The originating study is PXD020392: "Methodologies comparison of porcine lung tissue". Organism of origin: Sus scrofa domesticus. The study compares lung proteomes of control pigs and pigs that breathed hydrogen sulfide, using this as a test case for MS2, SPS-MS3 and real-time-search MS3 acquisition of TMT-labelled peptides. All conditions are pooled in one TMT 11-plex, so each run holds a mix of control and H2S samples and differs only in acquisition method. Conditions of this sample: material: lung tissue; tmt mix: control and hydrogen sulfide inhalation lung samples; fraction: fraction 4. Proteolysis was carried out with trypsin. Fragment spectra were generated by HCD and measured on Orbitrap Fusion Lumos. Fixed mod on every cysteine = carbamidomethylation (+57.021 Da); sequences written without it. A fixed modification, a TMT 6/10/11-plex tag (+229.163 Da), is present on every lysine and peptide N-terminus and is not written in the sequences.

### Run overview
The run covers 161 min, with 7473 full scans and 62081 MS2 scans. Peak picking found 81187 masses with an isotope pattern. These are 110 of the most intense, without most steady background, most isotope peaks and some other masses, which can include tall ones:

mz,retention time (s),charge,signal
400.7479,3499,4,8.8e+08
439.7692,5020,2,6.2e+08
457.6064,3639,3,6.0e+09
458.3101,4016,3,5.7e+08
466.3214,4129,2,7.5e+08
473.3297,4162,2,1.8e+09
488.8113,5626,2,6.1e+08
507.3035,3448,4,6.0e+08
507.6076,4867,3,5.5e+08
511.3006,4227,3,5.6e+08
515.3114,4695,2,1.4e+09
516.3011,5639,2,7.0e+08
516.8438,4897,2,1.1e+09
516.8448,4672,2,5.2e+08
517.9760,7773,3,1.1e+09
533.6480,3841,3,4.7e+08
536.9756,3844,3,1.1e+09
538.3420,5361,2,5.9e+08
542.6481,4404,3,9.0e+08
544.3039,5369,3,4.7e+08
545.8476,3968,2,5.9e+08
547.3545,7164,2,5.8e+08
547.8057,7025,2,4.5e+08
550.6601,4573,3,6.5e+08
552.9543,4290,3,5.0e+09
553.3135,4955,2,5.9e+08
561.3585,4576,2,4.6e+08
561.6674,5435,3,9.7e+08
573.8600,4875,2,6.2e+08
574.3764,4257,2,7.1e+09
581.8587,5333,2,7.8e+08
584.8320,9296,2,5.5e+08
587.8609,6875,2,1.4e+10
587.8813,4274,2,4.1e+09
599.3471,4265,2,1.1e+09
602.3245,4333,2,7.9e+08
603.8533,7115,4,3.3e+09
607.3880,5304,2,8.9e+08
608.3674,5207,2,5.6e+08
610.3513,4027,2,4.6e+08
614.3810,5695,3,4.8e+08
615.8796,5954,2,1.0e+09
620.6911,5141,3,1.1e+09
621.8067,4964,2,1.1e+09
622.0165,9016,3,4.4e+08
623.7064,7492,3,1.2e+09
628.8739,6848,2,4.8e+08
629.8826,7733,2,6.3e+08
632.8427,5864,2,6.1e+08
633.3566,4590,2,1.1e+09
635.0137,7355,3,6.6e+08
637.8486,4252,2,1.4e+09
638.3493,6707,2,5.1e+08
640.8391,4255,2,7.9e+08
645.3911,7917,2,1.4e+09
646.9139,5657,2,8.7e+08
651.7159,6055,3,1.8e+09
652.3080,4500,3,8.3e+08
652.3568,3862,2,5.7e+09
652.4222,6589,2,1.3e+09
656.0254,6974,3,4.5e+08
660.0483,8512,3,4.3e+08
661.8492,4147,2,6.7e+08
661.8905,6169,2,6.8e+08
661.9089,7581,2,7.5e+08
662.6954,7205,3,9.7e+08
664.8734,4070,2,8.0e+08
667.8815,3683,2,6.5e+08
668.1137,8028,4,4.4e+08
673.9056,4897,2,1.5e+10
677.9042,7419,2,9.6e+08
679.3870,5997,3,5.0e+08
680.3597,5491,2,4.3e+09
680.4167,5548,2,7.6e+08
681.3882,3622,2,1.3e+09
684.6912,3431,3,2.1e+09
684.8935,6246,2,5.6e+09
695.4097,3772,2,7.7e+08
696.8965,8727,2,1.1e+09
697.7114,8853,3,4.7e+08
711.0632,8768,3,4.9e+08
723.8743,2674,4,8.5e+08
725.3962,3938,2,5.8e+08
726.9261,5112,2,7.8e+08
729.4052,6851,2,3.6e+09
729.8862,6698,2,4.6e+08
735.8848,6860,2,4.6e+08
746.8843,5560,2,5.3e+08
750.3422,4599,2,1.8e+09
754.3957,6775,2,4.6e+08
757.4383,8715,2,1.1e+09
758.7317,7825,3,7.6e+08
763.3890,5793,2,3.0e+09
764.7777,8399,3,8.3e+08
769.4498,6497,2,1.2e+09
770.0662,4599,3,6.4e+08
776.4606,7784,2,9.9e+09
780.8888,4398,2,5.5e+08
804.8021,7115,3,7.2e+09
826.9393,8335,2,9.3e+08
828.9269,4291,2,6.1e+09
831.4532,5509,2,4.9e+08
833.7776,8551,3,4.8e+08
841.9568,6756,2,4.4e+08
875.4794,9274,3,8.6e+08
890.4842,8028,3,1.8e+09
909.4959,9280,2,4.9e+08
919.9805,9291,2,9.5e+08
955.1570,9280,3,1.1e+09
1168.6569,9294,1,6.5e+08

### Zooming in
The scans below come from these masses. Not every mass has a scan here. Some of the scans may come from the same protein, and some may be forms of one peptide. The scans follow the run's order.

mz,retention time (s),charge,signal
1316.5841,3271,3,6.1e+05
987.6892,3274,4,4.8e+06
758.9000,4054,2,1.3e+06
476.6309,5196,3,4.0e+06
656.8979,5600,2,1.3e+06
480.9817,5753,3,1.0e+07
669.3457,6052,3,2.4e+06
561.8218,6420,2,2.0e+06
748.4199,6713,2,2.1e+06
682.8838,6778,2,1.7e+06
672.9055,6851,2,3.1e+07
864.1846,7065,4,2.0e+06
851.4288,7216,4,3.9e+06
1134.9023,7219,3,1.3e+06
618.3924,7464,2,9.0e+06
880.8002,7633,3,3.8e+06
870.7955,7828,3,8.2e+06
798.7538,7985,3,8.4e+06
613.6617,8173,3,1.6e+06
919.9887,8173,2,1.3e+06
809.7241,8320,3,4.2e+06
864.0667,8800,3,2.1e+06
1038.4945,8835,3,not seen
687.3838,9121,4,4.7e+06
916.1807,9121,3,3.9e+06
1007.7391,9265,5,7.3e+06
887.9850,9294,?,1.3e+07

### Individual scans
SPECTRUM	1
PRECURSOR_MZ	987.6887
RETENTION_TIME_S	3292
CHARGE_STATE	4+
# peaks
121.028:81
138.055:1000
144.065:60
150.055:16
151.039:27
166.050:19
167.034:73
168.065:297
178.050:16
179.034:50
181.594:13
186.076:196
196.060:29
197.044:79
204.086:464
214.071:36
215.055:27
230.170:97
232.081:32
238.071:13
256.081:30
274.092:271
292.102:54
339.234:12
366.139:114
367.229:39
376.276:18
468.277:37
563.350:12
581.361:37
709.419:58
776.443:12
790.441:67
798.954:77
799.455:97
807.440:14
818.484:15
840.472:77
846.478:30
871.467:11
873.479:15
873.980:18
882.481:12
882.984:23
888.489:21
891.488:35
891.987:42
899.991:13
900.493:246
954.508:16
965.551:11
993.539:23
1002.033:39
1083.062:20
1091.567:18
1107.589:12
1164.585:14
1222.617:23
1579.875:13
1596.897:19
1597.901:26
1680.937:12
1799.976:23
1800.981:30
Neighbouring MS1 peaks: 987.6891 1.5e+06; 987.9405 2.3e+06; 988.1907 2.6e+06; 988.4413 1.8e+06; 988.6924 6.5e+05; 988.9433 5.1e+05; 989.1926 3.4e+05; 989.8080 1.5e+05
Suggested sequence: HTIQHFNNK carrying about 2351 Da of N-glycan of unsettled composition (confidence 90%)
From: Thiol proteinase inhibitor (KNG1, A0A8D1R1V5)
Labelled peaks: oxonium HexNAc fragment = 138.055 | oxonium HexNAc = 204.086 | oxonium HexNAc-2H2O = 168.065 | Y1(2+) = 900.493 | oxonium HexNAc-H2O = 186.076 | oxonium HexHexNAc = 366.139 | Y0(2+) isotope = 799.455 | whole tag = 230.170 | Y0(2+) = 798.954 | oxonium HexNAc fragment = 144.065 | b4 = 709.419 | Y2(2+) = 1002.033 | b1 = 367.229 | b3 = 581.361 | b2 = 468.277 | b5 = 846.478 | Y1 isotope = 1800.981 | Y0 isotope = 1597.901 | Y1 = 1799.976 | b6 = 993.539 | y5 = 888.489 | Y3(2+) = 1083.062 | Y0 = 1596.897 | y1 = 376.276 | a5 = 818.484 | b7 = 1107.589 | a1 = 339.234 | b3-H2O = 563.350 | y5-NH3 = 871.467 | a6 = 965.551

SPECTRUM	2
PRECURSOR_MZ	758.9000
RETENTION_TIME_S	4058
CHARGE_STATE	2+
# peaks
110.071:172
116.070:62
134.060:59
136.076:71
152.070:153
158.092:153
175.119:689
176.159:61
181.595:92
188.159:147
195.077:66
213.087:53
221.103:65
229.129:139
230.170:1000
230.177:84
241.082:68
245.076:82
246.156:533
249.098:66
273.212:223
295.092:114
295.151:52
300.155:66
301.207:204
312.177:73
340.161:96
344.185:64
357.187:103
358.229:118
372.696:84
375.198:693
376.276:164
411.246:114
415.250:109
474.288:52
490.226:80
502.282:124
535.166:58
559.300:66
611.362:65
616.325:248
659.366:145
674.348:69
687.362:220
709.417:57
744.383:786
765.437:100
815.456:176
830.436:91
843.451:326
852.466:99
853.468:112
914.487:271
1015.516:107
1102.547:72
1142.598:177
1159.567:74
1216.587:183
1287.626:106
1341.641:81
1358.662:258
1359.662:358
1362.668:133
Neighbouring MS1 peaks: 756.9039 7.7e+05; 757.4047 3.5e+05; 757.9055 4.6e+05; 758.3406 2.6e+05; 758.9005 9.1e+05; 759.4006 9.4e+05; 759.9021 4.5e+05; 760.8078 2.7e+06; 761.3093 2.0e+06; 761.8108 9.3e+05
Suggested sequence: AGGSGGAGVALDEAR (confidence 99%)
From: Bromo domain-containing protein (ATAD2B, A0A8D0V0G3)
Labelled peaks: whole tag = 230.170 | b8 = 744.383 | y3 = 375.198 | y1 = 175.119 | y2 = 246.156 | b9 = 843.451 | b10 = 914.487 | b6 = 616.325 | a1 = 273.212 | b7 = 687.362 | b1 = 301.207 | y14 = 1216.587 | b12 = 1142.598 | a9 = 815.456 | y1-NH3 = 158.092 | a7 = 659.366 | y2-NH3 = 229.129 | b4 = 502.282 | b2 = 358.229 | b3 = 415.250 | y11 = 1015.516 | y3-H2O = 357.187 | y8 = 830.436 | internal-DE = 245.076 | y4 = 490.226 | y13 = 1159.567 | y12 = 1102.547 | y6 = 674.348 | internal-ALD = 300.155 | b5 = 559.300 | a4 = 474.288

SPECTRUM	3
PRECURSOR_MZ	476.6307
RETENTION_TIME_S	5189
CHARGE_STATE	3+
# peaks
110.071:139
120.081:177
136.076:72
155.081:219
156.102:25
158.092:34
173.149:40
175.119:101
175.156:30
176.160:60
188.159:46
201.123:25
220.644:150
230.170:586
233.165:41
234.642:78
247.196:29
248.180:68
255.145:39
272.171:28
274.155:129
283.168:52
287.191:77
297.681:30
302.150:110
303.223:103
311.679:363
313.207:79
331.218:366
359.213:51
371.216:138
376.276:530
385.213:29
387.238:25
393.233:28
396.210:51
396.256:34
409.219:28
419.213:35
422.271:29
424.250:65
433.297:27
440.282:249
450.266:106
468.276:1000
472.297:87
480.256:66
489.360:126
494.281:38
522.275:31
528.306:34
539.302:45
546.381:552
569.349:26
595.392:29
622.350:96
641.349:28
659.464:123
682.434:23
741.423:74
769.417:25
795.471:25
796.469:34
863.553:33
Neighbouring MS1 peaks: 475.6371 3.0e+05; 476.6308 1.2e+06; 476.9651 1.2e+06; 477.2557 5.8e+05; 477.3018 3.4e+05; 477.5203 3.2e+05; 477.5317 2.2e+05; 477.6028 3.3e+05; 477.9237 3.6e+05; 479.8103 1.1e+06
Suggested sequence: THPGFIGIK (confidence 99%)
From: Adenosine deaminase 2 (ADA2, P58780)
Labelled peaks: b2 = 468.276 | whole tag = 230.170 | y3 = 546.381 | y1 = 376.276 | b1 = 331.218 | b4(2+) = 311.679 | a2 = 440.282 | internal-PG = 155.081 | Imm-F = 120.081 | Imm-H = 110.071 | y2 = 489.360 | y4 = 659.464 | internal-PGF = 302.150 | b2-H2O = 450.266 | a1 = 303.223 | b4 = 622.350 | y7-NH3(2+) = 472.297 | b2(2+) = 234.642 | a5 = 741.423 | b3(2+) = 283.168 | y6 = 863.553 | b5(2+) = 385.213 | b5 = 769.417

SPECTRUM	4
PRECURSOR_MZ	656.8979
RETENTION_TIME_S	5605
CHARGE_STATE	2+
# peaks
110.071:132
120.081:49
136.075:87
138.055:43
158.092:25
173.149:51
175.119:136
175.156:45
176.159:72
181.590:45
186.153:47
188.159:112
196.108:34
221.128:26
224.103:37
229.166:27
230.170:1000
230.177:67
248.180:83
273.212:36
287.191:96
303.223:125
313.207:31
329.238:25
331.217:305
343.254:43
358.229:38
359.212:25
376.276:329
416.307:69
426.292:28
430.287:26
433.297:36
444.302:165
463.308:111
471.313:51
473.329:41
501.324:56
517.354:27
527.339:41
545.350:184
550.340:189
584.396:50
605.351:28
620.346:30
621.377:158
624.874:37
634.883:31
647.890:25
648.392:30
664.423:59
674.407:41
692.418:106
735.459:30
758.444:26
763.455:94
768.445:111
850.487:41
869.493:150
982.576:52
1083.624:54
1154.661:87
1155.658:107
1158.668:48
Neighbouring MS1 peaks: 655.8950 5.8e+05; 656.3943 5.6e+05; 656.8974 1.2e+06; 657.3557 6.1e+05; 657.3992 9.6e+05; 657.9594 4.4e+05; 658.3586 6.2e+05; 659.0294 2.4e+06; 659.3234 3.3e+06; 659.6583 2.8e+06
Suggested sequence: TITFASSK (confidence 99%)
From: TRASH domain-containing protein (A0A8D1XJ03)
Labelled peaks: whole tag = 230.170 | y1 = 376.276 | b1 = 331.217 | y3 = 550.340 | b3 = 545.350 | b2 = 444.302 | y4 = 621.377 | y6 = 869.493 | a1 = 303.223 | y5 = 768.445 | y2 = 463.308 | b4 = 692.418 | b5 = 763.455 | a2 = 416.307 | a4 = 664.423 | y7 = 982.576 | Imm-F = 120.081 | b6 = 850.487 | b4-H2O = 674.407 | b3-H2O = 527.339 | a5 = 735.459 | p-H2O(2+) isotope = 648.392 | b2-H2O = 426.292 | a3 = 517.354 | p-H2O(2+) = 647.890

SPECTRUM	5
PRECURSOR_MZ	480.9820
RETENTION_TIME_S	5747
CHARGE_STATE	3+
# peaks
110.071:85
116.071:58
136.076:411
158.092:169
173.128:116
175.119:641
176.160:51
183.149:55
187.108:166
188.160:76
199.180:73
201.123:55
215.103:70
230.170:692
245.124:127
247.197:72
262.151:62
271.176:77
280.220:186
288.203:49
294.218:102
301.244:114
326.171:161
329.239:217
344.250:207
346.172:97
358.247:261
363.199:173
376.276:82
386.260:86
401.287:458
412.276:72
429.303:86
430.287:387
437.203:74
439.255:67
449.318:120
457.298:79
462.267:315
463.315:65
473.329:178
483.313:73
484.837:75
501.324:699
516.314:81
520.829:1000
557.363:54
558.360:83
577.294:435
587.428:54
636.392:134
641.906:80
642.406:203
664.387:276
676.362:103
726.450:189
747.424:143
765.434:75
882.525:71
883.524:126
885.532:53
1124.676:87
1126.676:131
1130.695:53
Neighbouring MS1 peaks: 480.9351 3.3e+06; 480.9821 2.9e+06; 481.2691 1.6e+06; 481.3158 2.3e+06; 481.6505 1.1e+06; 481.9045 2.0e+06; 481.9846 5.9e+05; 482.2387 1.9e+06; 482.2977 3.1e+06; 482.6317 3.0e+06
Suggested sequence: KQPLDLIR (confidence 99%)
From: Anoctamin (A0A480I4V7)
Labelled peaks: b5(2+) = 520.829 | whole tag = 230.170 | y1 = 175.119 | y3 = 401.287 | b2(2+) = 358.247 | y6 = 726.450 | y1-NH3 = 158.092 | internal-PLD = 326.171 | b1(2+) = 294.218 | y4 = 516.314 | y2-NH3 = 271.176 | internal-PLDL = 439.255 | b4(2+) = 463.315 | b1 = 587.428 | y2 = 288.203
Probably co-isolated: VTAYTVDVTSR (3+, m/z 480.93): y2 = 262.151 | y3 = 363.199 | b2 = 430.287 | y4 = 462.267 | b3 = 501.324 | y5 = 577.294 | b4 = 664.387 | y6 = 676.362 | b5 = 765.434

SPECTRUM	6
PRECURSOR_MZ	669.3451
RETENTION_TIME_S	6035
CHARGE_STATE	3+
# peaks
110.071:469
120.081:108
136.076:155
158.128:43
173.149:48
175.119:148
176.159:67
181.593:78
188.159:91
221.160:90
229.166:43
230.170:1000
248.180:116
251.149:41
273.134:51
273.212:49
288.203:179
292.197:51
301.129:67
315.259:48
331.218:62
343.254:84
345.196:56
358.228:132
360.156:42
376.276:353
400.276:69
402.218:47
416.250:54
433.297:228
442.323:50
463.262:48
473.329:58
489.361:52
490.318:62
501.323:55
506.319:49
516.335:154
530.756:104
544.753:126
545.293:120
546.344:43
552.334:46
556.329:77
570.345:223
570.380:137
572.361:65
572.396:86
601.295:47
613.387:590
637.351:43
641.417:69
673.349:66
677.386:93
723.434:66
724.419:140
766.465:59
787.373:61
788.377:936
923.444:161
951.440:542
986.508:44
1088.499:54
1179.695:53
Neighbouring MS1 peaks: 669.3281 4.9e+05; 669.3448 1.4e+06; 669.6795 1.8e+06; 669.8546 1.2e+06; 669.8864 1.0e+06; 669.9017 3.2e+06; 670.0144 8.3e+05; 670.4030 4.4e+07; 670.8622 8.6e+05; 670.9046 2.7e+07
Suggested sequence: WEQDYHLQPM(ox)GK (confidence 99%)
From: Anoctamin (A0A480I4V7)
Labelled peaks: whole tag = 230.170 | b4 = 788.377 | y4-CH4SO = 613.387 | b5 = 951.440 | Imm-H = 110.071 | y1 = 376.276 | y2 = 433.297 | a5 = 923.444 | Imm-Y = 136.076 | y3-CH4SO = 516.335 | b6(2+) = 544.753 | b2 = 545.293 | y4 = 677.386 | b3 = 673.349 | b10(2+) = 787.373 | b1 = 416.250 | b6 = 1088.499 | b7(2+) = 601.295

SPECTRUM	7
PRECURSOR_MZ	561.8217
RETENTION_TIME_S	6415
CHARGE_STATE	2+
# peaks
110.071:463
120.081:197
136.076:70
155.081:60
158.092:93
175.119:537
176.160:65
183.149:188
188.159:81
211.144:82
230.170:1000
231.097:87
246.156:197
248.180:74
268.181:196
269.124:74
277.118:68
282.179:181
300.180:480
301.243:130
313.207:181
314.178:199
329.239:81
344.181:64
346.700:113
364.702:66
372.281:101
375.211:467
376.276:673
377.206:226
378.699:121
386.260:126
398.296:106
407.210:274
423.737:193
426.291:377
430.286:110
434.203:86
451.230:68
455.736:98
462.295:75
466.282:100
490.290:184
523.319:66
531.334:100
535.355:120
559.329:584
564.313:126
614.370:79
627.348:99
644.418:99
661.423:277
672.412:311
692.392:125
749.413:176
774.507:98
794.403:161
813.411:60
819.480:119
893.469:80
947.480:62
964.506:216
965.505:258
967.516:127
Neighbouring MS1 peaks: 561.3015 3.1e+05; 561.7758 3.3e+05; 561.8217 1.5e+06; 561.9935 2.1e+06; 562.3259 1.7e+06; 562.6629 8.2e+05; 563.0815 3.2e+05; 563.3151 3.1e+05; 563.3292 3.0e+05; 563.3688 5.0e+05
Suggested sequence: VTEIFER (confidence 99%)
From: TBC1 domain family member 22A (A0A8D1ZM93)
Labelled peaks: whole tag = 230.170 | b3 = 559.329 | y1 = 175.119 | b4 = 672.412 | Imm-F = 120.081 | y6 = 794.403 | a1 = 301.243 | y4 = 564.313 | b5 = 819.480 | b2 = 430.286 | a3 = 531.334 | a4 = 644.418 | y1-NH3 = 158.092 | y3-NH3 = 434.203 | b1 = 329.239 | y3 = 451.230 | internal-TEI = 344.181
Probably co-isolated: M(ox)IHEGPLVWK (3+, m/z 561.99): y1 = 376.276 | b2 = 490.290 | b3 = 627.348 | y3 = 661.423 | y4 = 774.507 | b5 = 813.411

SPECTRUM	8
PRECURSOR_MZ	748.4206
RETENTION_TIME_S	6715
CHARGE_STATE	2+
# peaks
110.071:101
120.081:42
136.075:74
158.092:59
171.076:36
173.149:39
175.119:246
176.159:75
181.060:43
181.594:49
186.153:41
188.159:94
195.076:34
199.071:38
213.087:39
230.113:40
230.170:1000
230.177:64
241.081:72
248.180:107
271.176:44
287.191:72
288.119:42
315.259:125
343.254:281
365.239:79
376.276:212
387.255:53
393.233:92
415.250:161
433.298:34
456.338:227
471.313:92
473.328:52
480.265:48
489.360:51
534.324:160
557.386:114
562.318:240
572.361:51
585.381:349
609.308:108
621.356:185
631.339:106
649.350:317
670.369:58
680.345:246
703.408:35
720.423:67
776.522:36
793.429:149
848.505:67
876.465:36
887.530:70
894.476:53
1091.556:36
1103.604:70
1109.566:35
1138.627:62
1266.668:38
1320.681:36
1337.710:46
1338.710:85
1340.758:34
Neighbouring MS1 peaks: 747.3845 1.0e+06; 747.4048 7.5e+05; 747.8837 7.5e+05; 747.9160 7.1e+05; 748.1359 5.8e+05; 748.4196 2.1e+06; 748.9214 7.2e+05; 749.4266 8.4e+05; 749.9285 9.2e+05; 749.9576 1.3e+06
Suggested sequence: YSEAITQSVLR (confidence 99%)
From: Nucleolar pre-ribosomal-associated protein 1 (A0A480Y6K5)
Labelled peaks: whole tag = 230.170 | y1 = 175.119 | b4 = 680.345 | b5 = 793.429 | b3 = 609.308 | b1 = 393.233 | a1 = 365.239 | Imm-Y = 136.075 | y8 = 887.530 | y10 = 1103.604 | y1-NH3 = 158.092 | b6 = 894.476 | b2 = 480.265 | y2-NH3 = 271.176 | internal-SEA = 288.119 | b8-H2O = 1091.556 | b6-H2O = 876.465 | b8 = 1109.566 | y6 = 703.408

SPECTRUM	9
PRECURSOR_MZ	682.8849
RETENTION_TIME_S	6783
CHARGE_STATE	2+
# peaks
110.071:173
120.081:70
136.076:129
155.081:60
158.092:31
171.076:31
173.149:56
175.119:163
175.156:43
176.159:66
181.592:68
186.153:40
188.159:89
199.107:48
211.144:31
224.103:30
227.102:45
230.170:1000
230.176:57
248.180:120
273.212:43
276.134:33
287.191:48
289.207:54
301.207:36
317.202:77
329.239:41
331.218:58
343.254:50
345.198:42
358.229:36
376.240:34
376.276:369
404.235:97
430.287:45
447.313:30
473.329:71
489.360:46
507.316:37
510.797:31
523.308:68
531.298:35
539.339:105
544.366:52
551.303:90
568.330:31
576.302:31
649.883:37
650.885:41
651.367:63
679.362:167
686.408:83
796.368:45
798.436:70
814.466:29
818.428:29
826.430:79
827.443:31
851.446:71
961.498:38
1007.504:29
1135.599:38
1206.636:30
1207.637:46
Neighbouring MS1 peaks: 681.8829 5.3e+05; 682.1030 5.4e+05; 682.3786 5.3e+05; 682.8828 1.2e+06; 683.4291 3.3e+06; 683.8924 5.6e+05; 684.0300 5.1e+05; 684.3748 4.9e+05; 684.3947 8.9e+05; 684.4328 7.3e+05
Suggested sequence: SSFQFYK (confidence 99%)
From: Procathepsin L (CTSL, Q28944)
Labelled peaks: whole tag = 230.170 | y1 = 376.276 | b4 = 679.362 | Imm-Y = 136.076 | y2 = 539.339 | b2 = 404.235 | b3 = 551.303 | y3 = 686.408 | b5 = 826.430 | b1 = 317.202 | Imm-F = 120.081 | a5 = 798.436 | a3 = 523.308 | a4 = 651.367 | a1 = 289.207 | a2 = 376.240 | y4 = 814.466

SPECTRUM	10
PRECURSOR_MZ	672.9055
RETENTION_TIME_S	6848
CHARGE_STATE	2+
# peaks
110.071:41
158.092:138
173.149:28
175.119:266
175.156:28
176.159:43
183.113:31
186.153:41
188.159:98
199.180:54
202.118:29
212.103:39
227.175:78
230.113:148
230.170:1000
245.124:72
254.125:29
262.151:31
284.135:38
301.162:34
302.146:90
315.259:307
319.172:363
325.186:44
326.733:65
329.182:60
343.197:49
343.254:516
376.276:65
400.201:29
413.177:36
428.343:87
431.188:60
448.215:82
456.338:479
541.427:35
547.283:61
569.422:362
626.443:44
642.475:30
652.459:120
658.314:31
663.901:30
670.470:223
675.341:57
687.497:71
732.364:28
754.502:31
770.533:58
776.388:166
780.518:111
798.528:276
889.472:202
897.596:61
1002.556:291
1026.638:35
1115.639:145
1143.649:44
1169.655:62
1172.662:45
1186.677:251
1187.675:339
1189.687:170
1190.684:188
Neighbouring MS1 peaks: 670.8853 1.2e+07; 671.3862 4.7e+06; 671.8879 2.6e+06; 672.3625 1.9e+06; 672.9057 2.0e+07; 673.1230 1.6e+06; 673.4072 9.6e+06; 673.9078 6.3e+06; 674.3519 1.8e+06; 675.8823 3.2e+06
Suggested sequence: LLLTQVEGSR (confidence 99%)
From: Pro-interleukin-16 (IL16, A0A288CFU1)
Labelled peaks: whole tag = 230.170 | b1 = 343.254 | b2 = 456.338 | y3 = 319.172 | b3 = 569.422 | a1 = 315.259 | y9 = 1002.556 | b5 = 798.528 | y1 = 175.119 | b4 = 670.470 | y8 = 889.472 | y7 = 776.388 | internal-TQ = 230.113 | y1-NH3 = 158.092 | b4-H2O = 652.459 | b5-H2O = 780.518 | y3-NH3 = 302.146 | a2 = 428.343 | y4 = 448.215 | internal-LL = 227.175 | y2-NH3 = 245.124 | y5 = 547.283 | b6 = 897.596 | internal-TQV = 329.182 | y4-NH3 = 431.188 | a5 = 770.533 | y6 = 675.341 | internal-LL-CO = 199.180 | internal-LTQ = 343.197 | internal-LTQ-H2O = 325.186 | internal-TQ-H2O = 212.103 | b7 = 1026.638 | a3 = 541.427 | y3-H2O = 301.162 | y2 = 262.151 | y6-NH3 = 658.314 | a4 = 642.475 | p-H2O(2+) = 663.901 | internal-TQ-CO = 202.118

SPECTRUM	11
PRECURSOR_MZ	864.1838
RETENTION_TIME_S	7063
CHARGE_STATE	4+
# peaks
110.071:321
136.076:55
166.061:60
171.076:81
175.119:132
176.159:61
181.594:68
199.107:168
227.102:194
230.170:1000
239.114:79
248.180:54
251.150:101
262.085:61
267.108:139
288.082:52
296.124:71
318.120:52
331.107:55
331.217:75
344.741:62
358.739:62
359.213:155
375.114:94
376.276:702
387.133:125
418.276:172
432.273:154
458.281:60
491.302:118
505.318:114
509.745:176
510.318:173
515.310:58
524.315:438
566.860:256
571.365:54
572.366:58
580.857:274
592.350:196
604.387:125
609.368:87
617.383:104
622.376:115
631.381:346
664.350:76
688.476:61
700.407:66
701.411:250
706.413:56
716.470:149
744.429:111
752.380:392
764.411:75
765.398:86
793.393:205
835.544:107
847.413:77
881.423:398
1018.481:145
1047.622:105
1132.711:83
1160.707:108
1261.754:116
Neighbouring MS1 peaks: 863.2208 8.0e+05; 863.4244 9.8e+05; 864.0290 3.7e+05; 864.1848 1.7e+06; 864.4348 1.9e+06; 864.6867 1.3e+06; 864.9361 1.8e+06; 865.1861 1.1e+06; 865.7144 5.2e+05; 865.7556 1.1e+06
Suggested sequence: EKFPSLTPECTSLSN(deam)GDIHECTDK (confidence 90%)
From: Thiol proteinase inhibitor (KNG1, A0A8D1R1V5)
Labelled peaks: whole tag = 230.170 | y1 = 376.276 | b5(2+) = 524.315 | y5 = 881.423 | y4 = 752.380 | b7(2+) = 631.381 | Imm-H = 110.071 | b6(2+) = 580.857 | y3 = 592.350 | internal-PE = 227.102 | y6(2+) = 509.745 | internal-TP = 199.107 | b1 = 359.213 | b3(2+) = 432.273 | b2 = 716.470 | y6 = 1018.481 | internal-HE = 267.108 | internal-PEC = 387.133 | y2 = 491.302 | b7 = 1261.754 | b7-H2O(2+) = 622.376 | b9(2+) = 744.429 | b6 = 1160.707 | a3 = 835.544 | b5 = 1047.622 | internal-IH = 251.150 | internal-SN(deam)GD = 375.114 | a6 = 1132.711 | internal-HE-CO = 239.114 | a1 = 331.217 | b2(2+) = 358.739 | a2 = 688.476 | internal-CT = 262.085 | b5-H2O(2+) = 515.310 | internal-N(deam)GD = 288.082

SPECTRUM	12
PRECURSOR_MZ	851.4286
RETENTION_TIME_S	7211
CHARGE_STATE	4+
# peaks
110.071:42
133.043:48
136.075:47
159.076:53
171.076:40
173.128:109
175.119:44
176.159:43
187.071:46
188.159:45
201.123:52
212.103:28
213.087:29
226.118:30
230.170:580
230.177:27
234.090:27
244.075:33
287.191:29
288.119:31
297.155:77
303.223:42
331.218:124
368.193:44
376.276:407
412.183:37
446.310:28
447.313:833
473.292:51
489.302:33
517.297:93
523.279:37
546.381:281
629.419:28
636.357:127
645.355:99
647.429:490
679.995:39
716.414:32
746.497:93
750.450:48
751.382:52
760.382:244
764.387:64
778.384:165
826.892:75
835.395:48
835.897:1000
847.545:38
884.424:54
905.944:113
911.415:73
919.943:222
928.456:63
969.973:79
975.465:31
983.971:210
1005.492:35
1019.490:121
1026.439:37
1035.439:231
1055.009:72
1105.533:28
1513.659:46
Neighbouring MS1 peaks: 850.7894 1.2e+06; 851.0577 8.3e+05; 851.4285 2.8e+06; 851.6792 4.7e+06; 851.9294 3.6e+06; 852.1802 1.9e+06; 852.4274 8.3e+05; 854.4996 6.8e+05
Suggested sequence: TWQDCDYKDPAQAATGECTVTVAK (confidence 99%)
From: Thiol proteinase inhibitor (KNG1, A0A8D1R1V5)
Labelled peaks: b9(2+) = 835.897 | y2 = 447.313 | whole tag = 230.170 | y4 = 647.429 | y1 = 376.276 | y3 = 546.381 | b4 = 760.382 | b6 = 1035.439 | b11(2+) = 919.943 | b12(2+) = 983.971 | b8(2+) = 778.384 | internal-DYK = 636.357 | b1 = 331.218 | b13(2+) = 1019.490 | internal-TV-CO = 173.128 | b3 = 645.355 | b2 = 517.297 | y5 = 746.497 | internal-PAQ = 297.155 | b9-H2O(2+) = 826.892 | b14(2+) = 1055.009 | b10(2+) = 884.424 | internal-TG = 159.076 | internal-TV = 201.123 | internal-DYKD = 751.382 | internal-KD = 473.292 | Imm-C(cam) = 133.043 | Imm-Y = 136.075 | internal-GE = 187.071 | internal-PAQA = 368.193 | a1 = 303.223 | y6 = 847.545 | internal-DPAQ = 412.183 | a2 = 489.302 | b12-NH3(2+) = 975.465 | internal-TGE = 288.119 | internal-DP = 213.087 | b15(2+) = 1105.533 | y4-H2O = 629.419

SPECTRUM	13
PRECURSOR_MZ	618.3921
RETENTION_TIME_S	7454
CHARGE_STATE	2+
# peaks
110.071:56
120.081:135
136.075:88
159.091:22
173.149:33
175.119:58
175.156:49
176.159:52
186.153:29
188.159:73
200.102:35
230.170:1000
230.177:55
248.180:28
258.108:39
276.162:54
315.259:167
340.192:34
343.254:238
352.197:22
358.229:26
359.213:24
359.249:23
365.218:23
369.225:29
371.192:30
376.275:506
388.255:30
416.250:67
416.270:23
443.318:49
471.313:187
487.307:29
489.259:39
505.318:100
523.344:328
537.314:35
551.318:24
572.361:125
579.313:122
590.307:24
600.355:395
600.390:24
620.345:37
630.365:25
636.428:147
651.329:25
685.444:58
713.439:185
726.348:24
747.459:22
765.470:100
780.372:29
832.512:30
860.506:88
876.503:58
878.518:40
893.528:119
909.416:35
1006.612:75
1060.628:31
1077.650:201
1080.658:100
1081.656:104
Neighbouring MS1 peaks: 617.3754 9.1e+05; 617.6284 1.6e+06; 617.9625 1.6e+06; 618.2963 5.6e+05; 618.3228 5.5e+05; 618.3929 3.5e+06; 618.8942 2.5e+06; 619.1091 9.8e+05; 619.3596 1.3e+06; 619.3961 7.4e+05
Suggested sequence: LAGELFK (confidence 45%); LAGEFLK (confidence 20%)
Two adjacent residues could be the other way round.
Labelled peaks (first sequence): whole tag = 230.170 | y1 = 376.275 | b4 = 600.355 | y2 = 523.344 | b1 = 343.254 | b3 = 471.313 | b5 = 713.439 | a1 = 315.259 | y3 = 636.428 | Imm-F = 120.081 | a4 = 572.361 | y6 = 893.528 | y4 = 765.470 | b6 = 860.506 | y6-NH3 = 876.503 | a5 = 685.444 | a3 = 443.318 | internal-AGE = 258.108 | a6 = 832.512 | internal-AGEL = 371.192 | y1-NH3 = 359.249 | y4-H2O = 747.459

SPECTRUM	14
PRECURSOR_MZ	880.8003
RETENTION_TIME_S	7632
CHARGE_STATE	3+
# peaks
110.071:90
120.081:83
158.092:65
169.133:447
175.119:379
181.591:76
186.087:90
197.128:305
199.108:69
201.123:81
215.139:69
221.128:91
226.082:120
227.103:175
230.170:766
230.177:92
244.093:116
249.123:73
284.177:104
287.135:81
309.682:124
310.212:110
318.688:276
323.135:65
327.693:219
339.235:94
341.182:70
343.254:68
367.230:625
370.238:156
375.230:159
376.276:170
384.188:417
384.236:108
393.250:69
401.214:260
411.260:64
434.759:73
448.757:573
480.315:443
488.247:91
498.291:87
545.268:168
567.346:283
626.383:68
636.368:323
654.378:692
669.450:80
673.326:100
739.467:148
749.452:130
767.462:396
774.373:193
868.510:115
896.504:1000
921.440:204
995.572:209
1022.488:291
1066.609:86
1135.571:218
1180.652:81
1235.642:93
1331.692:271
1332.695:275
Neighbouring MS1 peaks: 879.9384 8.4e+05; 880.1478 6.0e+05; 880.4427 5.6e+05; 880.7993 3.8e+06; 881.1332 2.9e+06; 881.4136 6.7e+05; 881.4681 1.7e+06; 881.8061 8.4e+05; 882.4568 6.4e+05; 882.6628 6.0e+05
Suggested sequence: HISSLEVANEPVLTFTQGSPER (confidence 99%)
From: Multifunctional fusion protein (A0A8D0W9Q0)
Labelled peaks: b6 = 896.504 | whole tag = 230.170 | b4 = 654.378 | b1 = 367.230 | b6(2+) = 448.757 | internal-PV-CO = 169.133 | b2 = 480.315 | y3-NH3 = 384.188 | b5 = 767.462 | y1 = 175.119 | b4-H2O = 636.368 | internal-PV = 197.128 | y9 = 1022.488 | b3 = 567.346 | b4-H2O(2+) = 318.688 | y12 isotope = 1332.695 | y12 = 1331.692 | y3 = 401.214 | b4(2+) = 327.693 | y10 = 1135.571 | b7 = 995.572 | y8 = 921.440 | y7 = 774.373 | internal-EP = 227.103 | y5 = 545.268 | b5-H2O(2+) = 375.230 | a5 = 739.467 | b5-H2O = 749.452 | internal-NE-H2O = 226.082 | internal-NE = 244.093 | a6 = 868.510 | internal-PVL = 310.212 | b5(2+) = 384.236 | b3(2+) = 284.177 | y6 = 673.326 | a1 = 339.235 | internal-TF-CO = 221.128 | y4 = 488.247 | Imm-H = 110.071 | internal-AN = 186.087 | b7(2+) = 498.291 | b8 = 1066.609 | Imm-F = 120.081 | b9 = 1180.652 | y2-NH3 = 287.135 | internal-IS = 201.123 | internal-TF = 249.123 | internal-LT = 215.139 | internal-EP-CO = 199.108 | a4 = 626.383 | y1-NH3 = 158.092 | internal-PVLT = 411.260

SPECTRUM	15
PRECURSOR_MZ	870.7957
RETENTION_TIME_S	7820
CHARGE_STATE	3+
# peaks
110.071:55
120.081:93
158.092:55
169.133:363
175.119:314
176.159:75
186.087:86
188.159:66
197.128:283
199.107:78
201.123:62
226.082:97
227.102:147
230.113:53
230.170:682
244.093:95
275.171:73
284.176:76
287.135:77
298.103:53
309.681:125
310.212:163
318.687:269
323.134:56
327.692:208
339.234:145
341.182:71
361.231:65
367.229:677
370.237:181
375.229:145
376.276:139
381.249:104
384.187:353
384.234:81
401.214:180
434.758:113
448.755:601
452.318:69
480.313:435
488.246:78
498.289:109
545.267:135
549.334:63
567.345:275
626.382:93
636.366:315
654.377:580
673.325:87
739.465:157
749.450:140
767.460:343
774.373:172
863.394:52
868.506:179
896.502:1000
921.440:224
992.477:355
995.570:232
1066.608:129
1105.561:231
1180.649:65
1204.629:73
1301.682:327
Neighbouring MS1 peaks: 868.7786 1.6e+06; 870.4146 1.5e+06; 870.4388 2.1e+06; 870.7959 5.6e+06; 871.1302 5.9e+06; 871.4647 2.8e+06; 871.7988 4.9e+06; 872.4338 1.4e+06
Suggested sequence: HISSLEVANEPVLAFTQGSPER (confidence 99%)
From: a variant or close relative of Multifunctional fusion protein (A0A8D0W9Q0)
Labelled peaks: b6 = 896.502 | whole tag = 230.170 | b1 = 367.229 | b6(2+) = 448.755 | b4 = 654.377 | b2 = 480.313 | internal-PV-CO = 169.133 | y9 = 992.477 | y3-NH3 = 384.187 | b5 = 767.460 | y12 = 1301.682 | b4-H2O = 636.366 | y1 = 175.119 | internal-PV = 197.128 | b3 = 567.345 | b4-H2O(2+) = 318.687 | b7 = 995.570 | y10 = 1105.561 | y8 = 921.440 | b4(2+) = 327.692 | y3 = 401.214 | a6 = 868.506 | y7 = 774.373 | internal-PVL = 310.212 | a5 = 739.465 | internal-EP = 227.102 | a1 = 339.234 | b5-H2O(2+) = 375.229 | b5-H2O = 749.450 | y5 = 545.267 | b8 = 1066.608 | b7(2+) = 498.289 | internal-PVLA = 381.249 | internal-NE-H2O = 226.082 | internal-NE = 244.093 | a4 = 626.382 | Imm-F = 120.081 | y6 = 673.325 | internal-AN = 186.087 | b5(2+) = 384.234 | y4 = 488.246 | internal-EP-CO = 199.107 | y2-NH3 = 287.135 | b3(2+) = 284.176 | y11 = 1204.629 | b3-H2O(2+) = 275.171 | a2 = 452.318 | b9 = 1180.649 | b3-H2O = 549.334 | internal-IS = 201.123 | Imm-H = 110.071 | y1-NH3 = 158.092 | internal-TQ = 230.113

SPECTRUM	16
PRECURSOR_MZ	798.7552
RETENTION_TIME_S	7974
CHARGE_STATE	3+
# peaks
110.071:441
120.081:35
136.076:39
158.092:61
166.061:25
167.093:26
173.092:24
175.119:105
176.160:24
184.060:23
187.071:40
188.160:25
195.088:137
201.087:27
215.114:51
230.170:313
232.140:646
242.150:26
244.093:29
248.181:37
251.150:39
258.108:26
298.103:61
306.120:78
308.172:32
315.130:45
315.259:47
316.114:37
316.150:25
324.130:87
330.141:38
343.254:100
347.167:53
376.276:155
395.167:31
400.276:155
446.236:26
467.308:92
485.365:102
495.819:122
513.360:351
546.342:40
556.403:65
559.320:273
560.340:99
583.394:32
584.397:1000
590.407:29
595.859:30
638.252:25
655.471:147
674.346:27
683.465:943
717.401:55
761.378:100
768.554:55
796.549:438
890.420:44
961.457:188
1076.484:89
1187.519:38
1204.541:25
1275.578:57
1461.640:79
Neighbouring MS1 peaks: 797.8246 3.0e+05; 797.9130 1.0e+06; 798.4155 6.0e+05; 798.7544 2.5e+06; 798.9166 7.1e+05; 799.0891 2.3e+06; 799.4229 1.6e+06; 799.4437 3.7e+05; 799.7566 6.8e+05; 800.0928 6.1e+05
Suggested sequence: LGIAVIHGEAQDAESDLVDGR (confidence 99%)
From: Sodium/mannose cotransporter SLC5A10 (PRPSAP2, A0A8D1QV13)
Labelled peaks: b4 = 584.397 | b5 = 683.465 | y2 = 232.140 | Imm-H = 110.071 | b6 = 796.549 | b3 = 513.360 | whole tag = 230.170 | y5 = 559.320 | y9 = 961.457 | b2 = 400.276 | a5 = 655.471 | internal-HG = 195.088 | b8(2+) = 495.819 | y1 = 175.119 | a3 = 485.365 | y7 = 761.378 | b1 = 343.254 | b9(2+) = 560.340 | b7(2+) = 467.308 | y10 = 1076.484 | internal-HGE = 324.130 | y14 = 1461.640 | internal-HGE-H2O = 306.120 | a4 = 556.403 | y1-NH3 = 158.092 | internal-DAE-H2O = 298.103 | y12 = 1275.578 | a6 = 768.554 | b12(2+) = 717.401 | y3 = 347.167 | y2-NH3 = 215.114 | a1 = 315.259 | internal-AQD = 315.130 | y8 = 890.420 | internal-GE = 187.071 | internal-IH = 251.150 | y3-NH3 = 330.141 | y11-NH3 = 1187.519 | internal-DAE = 316.114 | internal-IHG = 308.172 | internal-HGEA = 395.167 | b10(2+) = 595.859 | internal-QD = 244.093 | y6 = 674.346 | internal-EA = 201.087 | internal-GEA = 258.108 | internal-GIA = 242.150 | y4 = 446.236 | internal-HG-CO = 167.093 | internal-SDL = 316.150 | y11 = 1204.541 | internal-EA-CO = 173.092

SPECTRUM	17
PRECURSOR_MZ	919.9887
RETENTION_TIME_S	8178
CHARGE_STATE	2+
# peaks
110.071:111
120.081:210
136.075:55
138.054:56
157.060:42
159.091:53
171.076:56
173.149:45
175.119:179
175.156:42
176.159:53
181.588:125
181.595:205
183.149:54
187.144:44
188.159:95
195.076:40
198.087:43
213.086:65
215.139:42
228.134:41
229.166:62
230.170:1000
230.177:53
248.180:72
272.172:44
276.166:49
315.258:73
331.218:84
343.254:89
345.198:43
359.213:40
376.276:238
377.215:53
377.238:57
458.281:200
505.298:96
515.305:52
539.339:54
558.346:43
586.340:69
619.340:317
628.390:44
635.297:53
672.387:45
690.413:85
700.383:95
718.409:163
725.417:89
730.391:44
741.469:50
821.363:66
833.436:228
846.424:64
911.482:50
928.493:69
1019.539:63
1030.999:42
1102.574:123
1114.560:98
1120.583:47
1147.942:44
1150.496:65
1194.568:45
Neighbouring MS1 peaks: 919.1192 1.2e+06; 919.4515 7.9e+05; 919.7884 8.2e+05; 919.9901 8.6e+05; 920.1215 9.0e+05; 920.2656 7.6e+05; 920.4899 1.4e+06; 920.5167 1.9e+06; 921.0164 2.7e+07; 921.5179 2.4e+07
Suggested sequence: LDQNLDADWYK (confidence 99%)
From: Procathepsin L (CTSL, Q28944)
Labelled peaks: whole tag = 230.170 | y1 = 376.276 | b2 = 458.281 | b8 = 1114.560 | b4 = 700.383 | y3 = 725.417 | b1 = 343.254 | a1 = 315.258 | b3 = 586.340 | b6 = 928.493 | Imm-Y = 136.075 | y2 = 539.339 | Imm-W = 159.091 | y5 = 911.482 | a4 = 672.387 | a3 = 558.346

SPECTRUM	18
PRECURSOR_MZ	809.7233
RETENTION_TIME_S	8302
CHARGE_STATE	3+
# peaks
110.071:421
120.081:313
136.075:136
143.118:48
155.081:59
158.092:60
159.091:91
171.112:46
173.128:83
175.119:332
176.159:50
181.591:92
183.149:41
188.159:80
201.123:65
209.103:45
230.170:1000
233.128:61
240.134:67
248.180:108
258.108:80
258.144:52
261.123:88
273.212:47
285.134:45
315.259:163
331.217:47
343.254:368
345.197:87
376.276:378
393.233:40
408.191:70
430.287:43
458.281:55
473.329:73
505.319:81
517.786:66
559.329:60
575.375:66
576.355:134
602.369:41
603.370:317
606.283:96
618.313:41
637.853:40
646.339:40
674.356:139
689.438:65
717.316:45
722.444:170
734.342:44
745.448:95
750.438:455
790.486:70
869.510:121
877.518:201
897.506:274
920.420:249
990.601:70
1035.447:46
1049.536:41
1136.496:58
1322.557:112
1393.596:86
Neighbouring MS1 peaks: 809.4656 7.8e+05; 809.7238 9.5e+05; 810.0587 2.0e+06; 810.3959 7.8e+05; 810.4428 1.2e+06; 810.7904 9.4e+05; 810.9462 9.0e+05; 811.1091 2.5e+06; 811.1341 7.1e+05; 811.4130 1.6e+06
Suggested sequence: LPYFFHAGETDWQGTSADR (confidence 99%)
From: Adenosine deaminase 2 (ADA2, P58780)
Labelled peaks: whole tag = 230.170 | b4 = 750.438 | Imm-H = 110.071 | b1 = 343.254 | y1 = 175.119 | b3 = 603.370 | Imm-F = 120.081 | b5 = 897.506 | y8 = 920.420 | a4 = 722.444 | a1 = 315.259 | Imm-Y = 136.075 | a5 = 869.510 | y12 = 1322.557 | y6 = 606.283 | Imm-W = 159.091 | internal-PY = 261.123 | y13 = 1393.596 | internal-AGE = 258.108 | internal-PYF = 408.191 | a3 = 575.375 | b6(2+) = 517.786 | internal-PY-CO = 233.128 | y1-NH3 = 158.092 | y10 = 1136.496 | y9 = 1035.447 | internal-FH = 285.134 | y7-NH3 = 717.316 | internal-HA = 209.103 | y7 = 734.342 | b9(2+) = 646.339

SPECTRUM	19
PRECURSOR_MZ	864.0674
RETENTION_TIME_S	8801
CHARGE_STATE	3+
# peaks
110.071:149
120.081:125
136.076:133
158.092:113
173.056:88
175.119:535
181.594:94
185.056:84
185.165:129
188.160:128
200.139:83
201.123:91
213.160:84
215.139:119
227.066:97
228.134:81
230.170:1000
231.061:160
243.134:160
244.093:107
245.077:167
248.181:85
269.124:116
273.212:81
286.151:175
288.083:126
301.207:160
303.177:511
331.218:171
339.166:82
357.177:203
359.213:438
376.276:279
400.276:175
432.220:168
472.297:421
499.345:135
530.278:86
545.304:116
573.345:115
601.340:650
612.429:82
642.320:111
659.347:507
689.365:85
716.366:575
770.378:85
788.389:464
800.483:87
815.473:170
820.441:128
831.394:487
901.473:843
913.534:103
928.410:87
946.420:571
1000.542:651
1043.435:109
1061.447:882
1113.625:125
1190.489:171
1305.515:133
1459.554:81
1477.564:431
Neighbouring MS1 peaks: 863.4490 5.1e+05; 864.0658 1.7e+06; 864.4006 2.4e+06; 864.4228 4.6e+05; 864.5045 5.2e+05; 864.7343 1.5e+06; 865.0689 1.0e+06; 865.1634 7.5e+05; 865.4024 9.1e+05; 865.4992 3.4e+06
Suggested sequence: ELEDDDDEDGDIVLENLEQR (confidence 99%)
From: Anoctamin (A0A480I4V7)
Labelled peaks: whole tag = 230.170 | b7 = 1061.447 | y7 = 901.473 | y8 = 1000.542 | b3 = 601.340 | b4 = 716.366 | b6 = 946.420 | y1 = 175.119 | y2 = 303.177 | y5 = 659.347 | b5 = 831.394 | y6 = 788.389 | b1 = 359.213 | b11 = 1477.564 | b2 = 472.297 | internal-LEN = 357.177 | y2-NH3 = 286.151 | a1 = 331.218 | b8 = 1190.489 | y3 = 432.220 | internal-ED = 245.077 | internal-DD = 231.061 | internal-LE = 243.134 | b9 = 1305.515 | internal-IV-CO = 185.165 | internal-DGD = 288.083 | y9 = 1113.625 | internal-LE-CO = 215.139 | y4 = 545.304 | a3 = 573.345 | y1-NH3 = 158.092 | y5-NH3 = 642.320 | b7-H2O = 1043.435 | internal-EN = 244.093 | internal-ED-H2O = 227.066 | internal-DG = 173.056 | b6-H2O = 928.410 | y6-H2O = 770.378 | internal-IV = 213.160 | internal-NL-CO = 200.139 | internal-LEN-H2O = 339.166 | internal-NL = 228.134 | b11-H2O = 1459.554

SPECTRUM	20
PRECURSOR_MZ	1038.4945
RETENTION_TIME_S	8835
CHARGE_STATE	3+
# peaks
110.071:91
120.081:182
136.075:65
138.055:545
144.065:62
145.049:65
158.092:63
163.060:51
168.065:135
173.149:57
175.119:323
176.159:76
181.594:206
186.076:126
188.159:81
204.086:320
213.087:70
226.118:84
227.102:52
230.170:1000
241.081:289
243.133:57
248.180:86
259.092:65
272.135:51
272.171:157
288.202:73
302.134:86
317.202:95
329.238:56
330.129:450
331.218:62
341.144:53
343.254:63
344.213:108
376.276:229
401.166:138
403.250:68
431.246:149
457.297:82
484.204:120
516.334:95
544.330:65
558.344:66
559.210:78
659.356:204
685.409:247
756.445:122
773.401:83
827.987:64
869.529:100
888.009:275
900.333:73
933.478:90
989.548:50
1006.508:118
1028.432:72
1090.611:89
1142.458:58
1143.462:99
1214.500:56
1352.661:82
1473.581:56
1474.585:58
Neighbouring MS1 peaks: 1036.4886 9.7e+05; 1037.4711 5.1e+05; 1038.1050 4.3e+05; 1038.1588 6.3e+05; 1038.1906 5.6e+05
Suggested sequence: NLLDALILN(HexNAc2Hex7)STR selected as M+1 (confidence 90%)
From: Adenosine deaminase 2 (ADA2, P58780)
Labelled peaks: whole tag = 230.170 | oxonium HexNAc fragment = 138.055 | y1 = 175.119 | oxonium HexNAc = 204.086 | Y1(2+) = 888.009 | b4 = 685.409 | oxonium HexNAc-2H2O = 168.065 | oxonium HexNAc-H2O = 186.076 | b5 = 756.445 | b1 = 344.213 | b6 = 869.529 | b2 = 457.297 | y1-NH3 = 158.092 | oxonium HexNAc fragment = 144.065 | Y2(2+) = 989.548

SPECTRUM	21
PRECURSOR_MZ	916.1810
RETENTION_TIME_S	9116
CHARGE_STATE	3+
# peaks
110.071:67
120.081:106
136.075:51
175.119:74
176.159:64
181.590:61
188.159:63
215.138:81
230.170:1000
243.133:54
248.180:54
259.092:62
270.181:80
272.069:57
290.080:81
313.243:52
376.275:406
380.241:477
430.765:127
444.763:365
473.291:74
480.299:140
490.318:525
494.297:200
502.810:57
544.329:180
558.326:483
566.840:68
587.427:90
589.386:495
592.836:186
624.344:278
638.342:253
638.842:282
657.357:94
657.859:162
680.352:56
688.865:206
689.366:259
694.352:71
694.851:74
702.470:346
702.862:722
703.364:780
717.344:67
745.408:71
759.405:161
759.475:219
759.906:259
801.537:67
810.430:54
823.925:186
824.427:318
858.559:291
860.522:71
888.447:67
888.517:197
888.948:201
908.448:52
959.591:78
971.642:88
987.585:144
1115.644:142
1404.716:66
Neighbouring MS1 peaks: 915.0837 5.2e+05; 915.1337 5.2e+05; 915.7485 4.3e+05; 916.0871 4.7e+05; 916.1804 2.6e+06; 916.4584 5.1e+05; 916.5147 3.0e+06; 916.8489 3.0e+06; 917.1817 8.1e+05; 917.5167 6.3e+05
Suggested sequence: KGDEVQCEIEELGVIVNK (confidence 99%)
From: Fumarylacetoacetase-like C-terminal domain-containing protein (A0A8D0YUC4)
Labelled peaks: whole tag = 230.170 | b8(2+) isotope = 703.364 | b8(2+) = 702.862 | y2 = 490.318 | y3 = 589.386 | b6(2+) = 558.326 | b3(2+) = 380.241 | y1 = 376.275 | b4(2+) = 444.763 | y4 = 702.470 | b10(2+) isotope = 824.427 | y6 = 858.559 | b7(2+) isotope = 638.842 | b9(2+) isotope = 759.906 | b7(2+) = 638.342 | b3 = 759.475 | b5(2+) = 494.297 | b4 = 888.517 | b10(2+) = 823.925 | b9(2+) = 759.405 | b5 = 987.585 | b6 = 1115.644 | b1 = 587.427 | y7 = 971.642 | internal-EI-CO = 215.138 | internal-CE = 290.080 | internal-LGV = 270.181 | a5 = 959.591 | y2-NH3 = 473.291 | b8-NH3(2+) isotope = 694.851 | a4 = 860.522 | b8-NH3(2+) = 694.352 | y5 = 801.537 | b11(2+) = 888.447 | b8 = 1404.716 | internal-EE = 259.092 | internal-CE-H2O = 272.069 | internal-EI = 243.133

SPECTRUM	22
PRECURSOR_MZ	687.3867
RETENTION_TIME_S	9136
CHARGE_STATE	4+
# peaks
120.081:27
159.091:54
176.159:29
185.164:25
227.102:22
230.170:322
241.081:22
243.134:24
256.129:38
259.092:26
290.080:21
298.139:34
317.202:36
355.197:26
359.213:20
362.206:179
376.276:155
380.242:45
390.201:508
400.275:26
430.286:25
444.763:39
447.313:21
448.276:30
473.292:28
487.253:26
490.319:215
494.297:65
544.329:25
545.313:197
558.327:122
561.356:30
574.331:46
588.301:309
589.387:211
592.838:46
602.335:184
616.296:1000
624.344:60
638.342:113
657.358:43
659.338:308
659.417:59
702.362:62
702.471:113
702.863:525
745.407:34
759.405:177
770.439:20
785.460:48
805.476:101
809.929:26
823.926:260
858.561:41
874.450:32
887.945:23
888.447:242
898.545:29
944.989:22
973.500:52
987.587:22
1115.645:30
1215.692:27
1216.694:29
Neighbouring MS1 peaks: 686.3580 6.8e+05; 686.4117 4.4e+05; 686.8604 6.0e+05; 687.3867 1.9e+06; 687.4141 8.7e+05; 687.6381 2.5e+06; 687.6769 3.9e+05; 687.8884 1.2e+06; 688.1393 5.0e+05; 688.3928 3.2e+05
Same neutral mass as scan 21, at another charge and at about the same time. Recurring here: that scan's b9(2+), b10(2+), b11(2+), y1, y2, y3, y4 and y6.
Suggested sequence: KGDEVQCEIEELGVIVNK (confidence 99%)
From: Fumarylacetoacetase-like C-terminal domain-containing protein (A0A8D0YUC4)
Labelled peaks: b8(2+) = 702.863 | whole tag = 230.170 | b10(2+) = 823.926 | b11(2+) = 888.447 | y2 = 490.319 | y3 = 589.387 | b9(2+) = 759.405 | y1 = 376.276 | b6(2+) = 558.327 | y4 = 702.471 | b7(2+) = 638.342 | b5(2+) = 494.297 | b13(2+) = 973.500 | b3(2+) = 380.242 | y6 = 858.561 | b4(2+) = 444.763 | b6 = 1115.645 | y2-NH3 = 473.292 | b12(2+) = 944.989 | b5 = 987.587

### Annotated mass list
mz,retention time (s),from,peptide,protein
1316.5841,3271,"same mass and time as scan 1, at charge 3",HTIQHFNNK plus an N-glycan near 2351 Da; its composition is open,KNG1
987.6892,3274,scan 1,HTIQHFNNK carrying about 2351 Da of N-glycan of unsettled composition,KNG1
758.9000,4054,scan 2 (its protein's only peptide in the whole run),AGGSGGAGVALDEAR,ATAD2B (rests on one peptide)
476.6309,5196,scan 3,THPGFIGIK,ADA2
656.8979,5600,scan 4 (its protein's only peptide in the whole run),TITFASSK,TRASH domain-containing protein (A0A8D1XJ03) (rests on one peptide)
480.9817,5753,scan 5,KQPLDLIR,Anoctamin (A0A480I4V7)
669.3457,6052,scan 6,WEQDYHLQPM(ox)GK,Anoctamin (A0A480I4V7)
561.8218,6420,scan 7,VTEIFER,TBC1 domain family member 22A (A0A8D1ZM93)
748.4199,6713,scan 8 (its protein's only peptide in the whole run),YSEAITQSVLR,Nucleolar pre-ribosomal-associated protein 1 (A0A480Y6K5) (rests on one peptide)
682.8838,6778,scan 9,SSFQFYK,CTSL
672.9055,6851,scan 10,LLLTQVEGSR,IL16
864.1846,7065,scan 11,EKFPSLTPECTSLSN(deam)GDIHECTDK,KNG1
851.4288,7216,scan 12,TWQDCDYKDPAQAATGECTVTVAK,KNG1
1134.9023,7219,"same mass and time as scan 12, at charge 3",TWQDCDYKDPAQAATGECTVTVAK,KNG1
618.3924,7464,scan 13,LAGELFK (only a guess),-
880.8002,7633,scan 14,HISSLEVANEPVLTFTQGSPER,Multifunctional fusion protein (A0A8D0W9Q0)
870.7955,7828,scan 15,HISSLEVANEPVLAFTQGSPER,a variant or close relative of Multifunctional fusion protein (A0A8D0W9Q0)
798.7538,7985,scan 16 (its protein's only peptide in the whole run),LGIAVIHGEAQDAESDLVDGR,PRPSAP2 (rests on one peptide)
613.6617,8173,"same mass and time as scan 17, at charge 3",LDQNLDADWYK,CTSL
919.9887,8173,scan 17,LDQNLDADWYK,CTSL
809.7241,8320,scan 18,LPYFFHAGETDWQGTSADR,ADA2
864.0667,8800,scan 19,ELEDDDDEDGDIVLENLEQR,Anoctamin (A0A480I4V7)
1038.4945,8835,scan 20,NLLDALILN(HexNAc2Hex7)STR selected as M+1,ADA2
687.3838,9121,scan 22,KGDEVQCEIEELGVIVNK,Fumarylacetoacetase-like C-terminal domain-containing protein (A0A8D0YUC4)
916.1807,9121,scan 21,KGDEVQCEIEELGVIVNK,Fumarylacetoacetase-like C-terminal domain-containing protein (A0A8D0YUC4)
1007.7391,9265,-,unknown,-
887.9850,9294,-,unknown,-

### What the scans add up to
- Scans 1, 11 and 12: 3 peptides of Thiol proteinase inhibitor (KNG1, A0A8D1R1V5). These scans cover residues 90-113, 162-170 and 209-232 of its 632 residues.
- Scans 3, 18 and 20: 3 peptides of Adenosine deaminase 2 (ADA2, P58780). These scans cover residues 276-284 and 348-378 of its 510 residues.
- Scans 5, 6 and 19: 3 peptides of Anoctamin (A0A480I4V7). These scans cover residues 13-32, 282-289 and 650-661 of its 909 residues.
- Scans 9 and 17: 2 peptides of Procathepsin L (CTSL, Q28944). These scans cover residues 21-31 and 255-261 of its 334 residues.
- Scans 14 and 15: 2 peptides of Multifunctional fusion protein (A0A8D0W9Q0) or of its close relatives.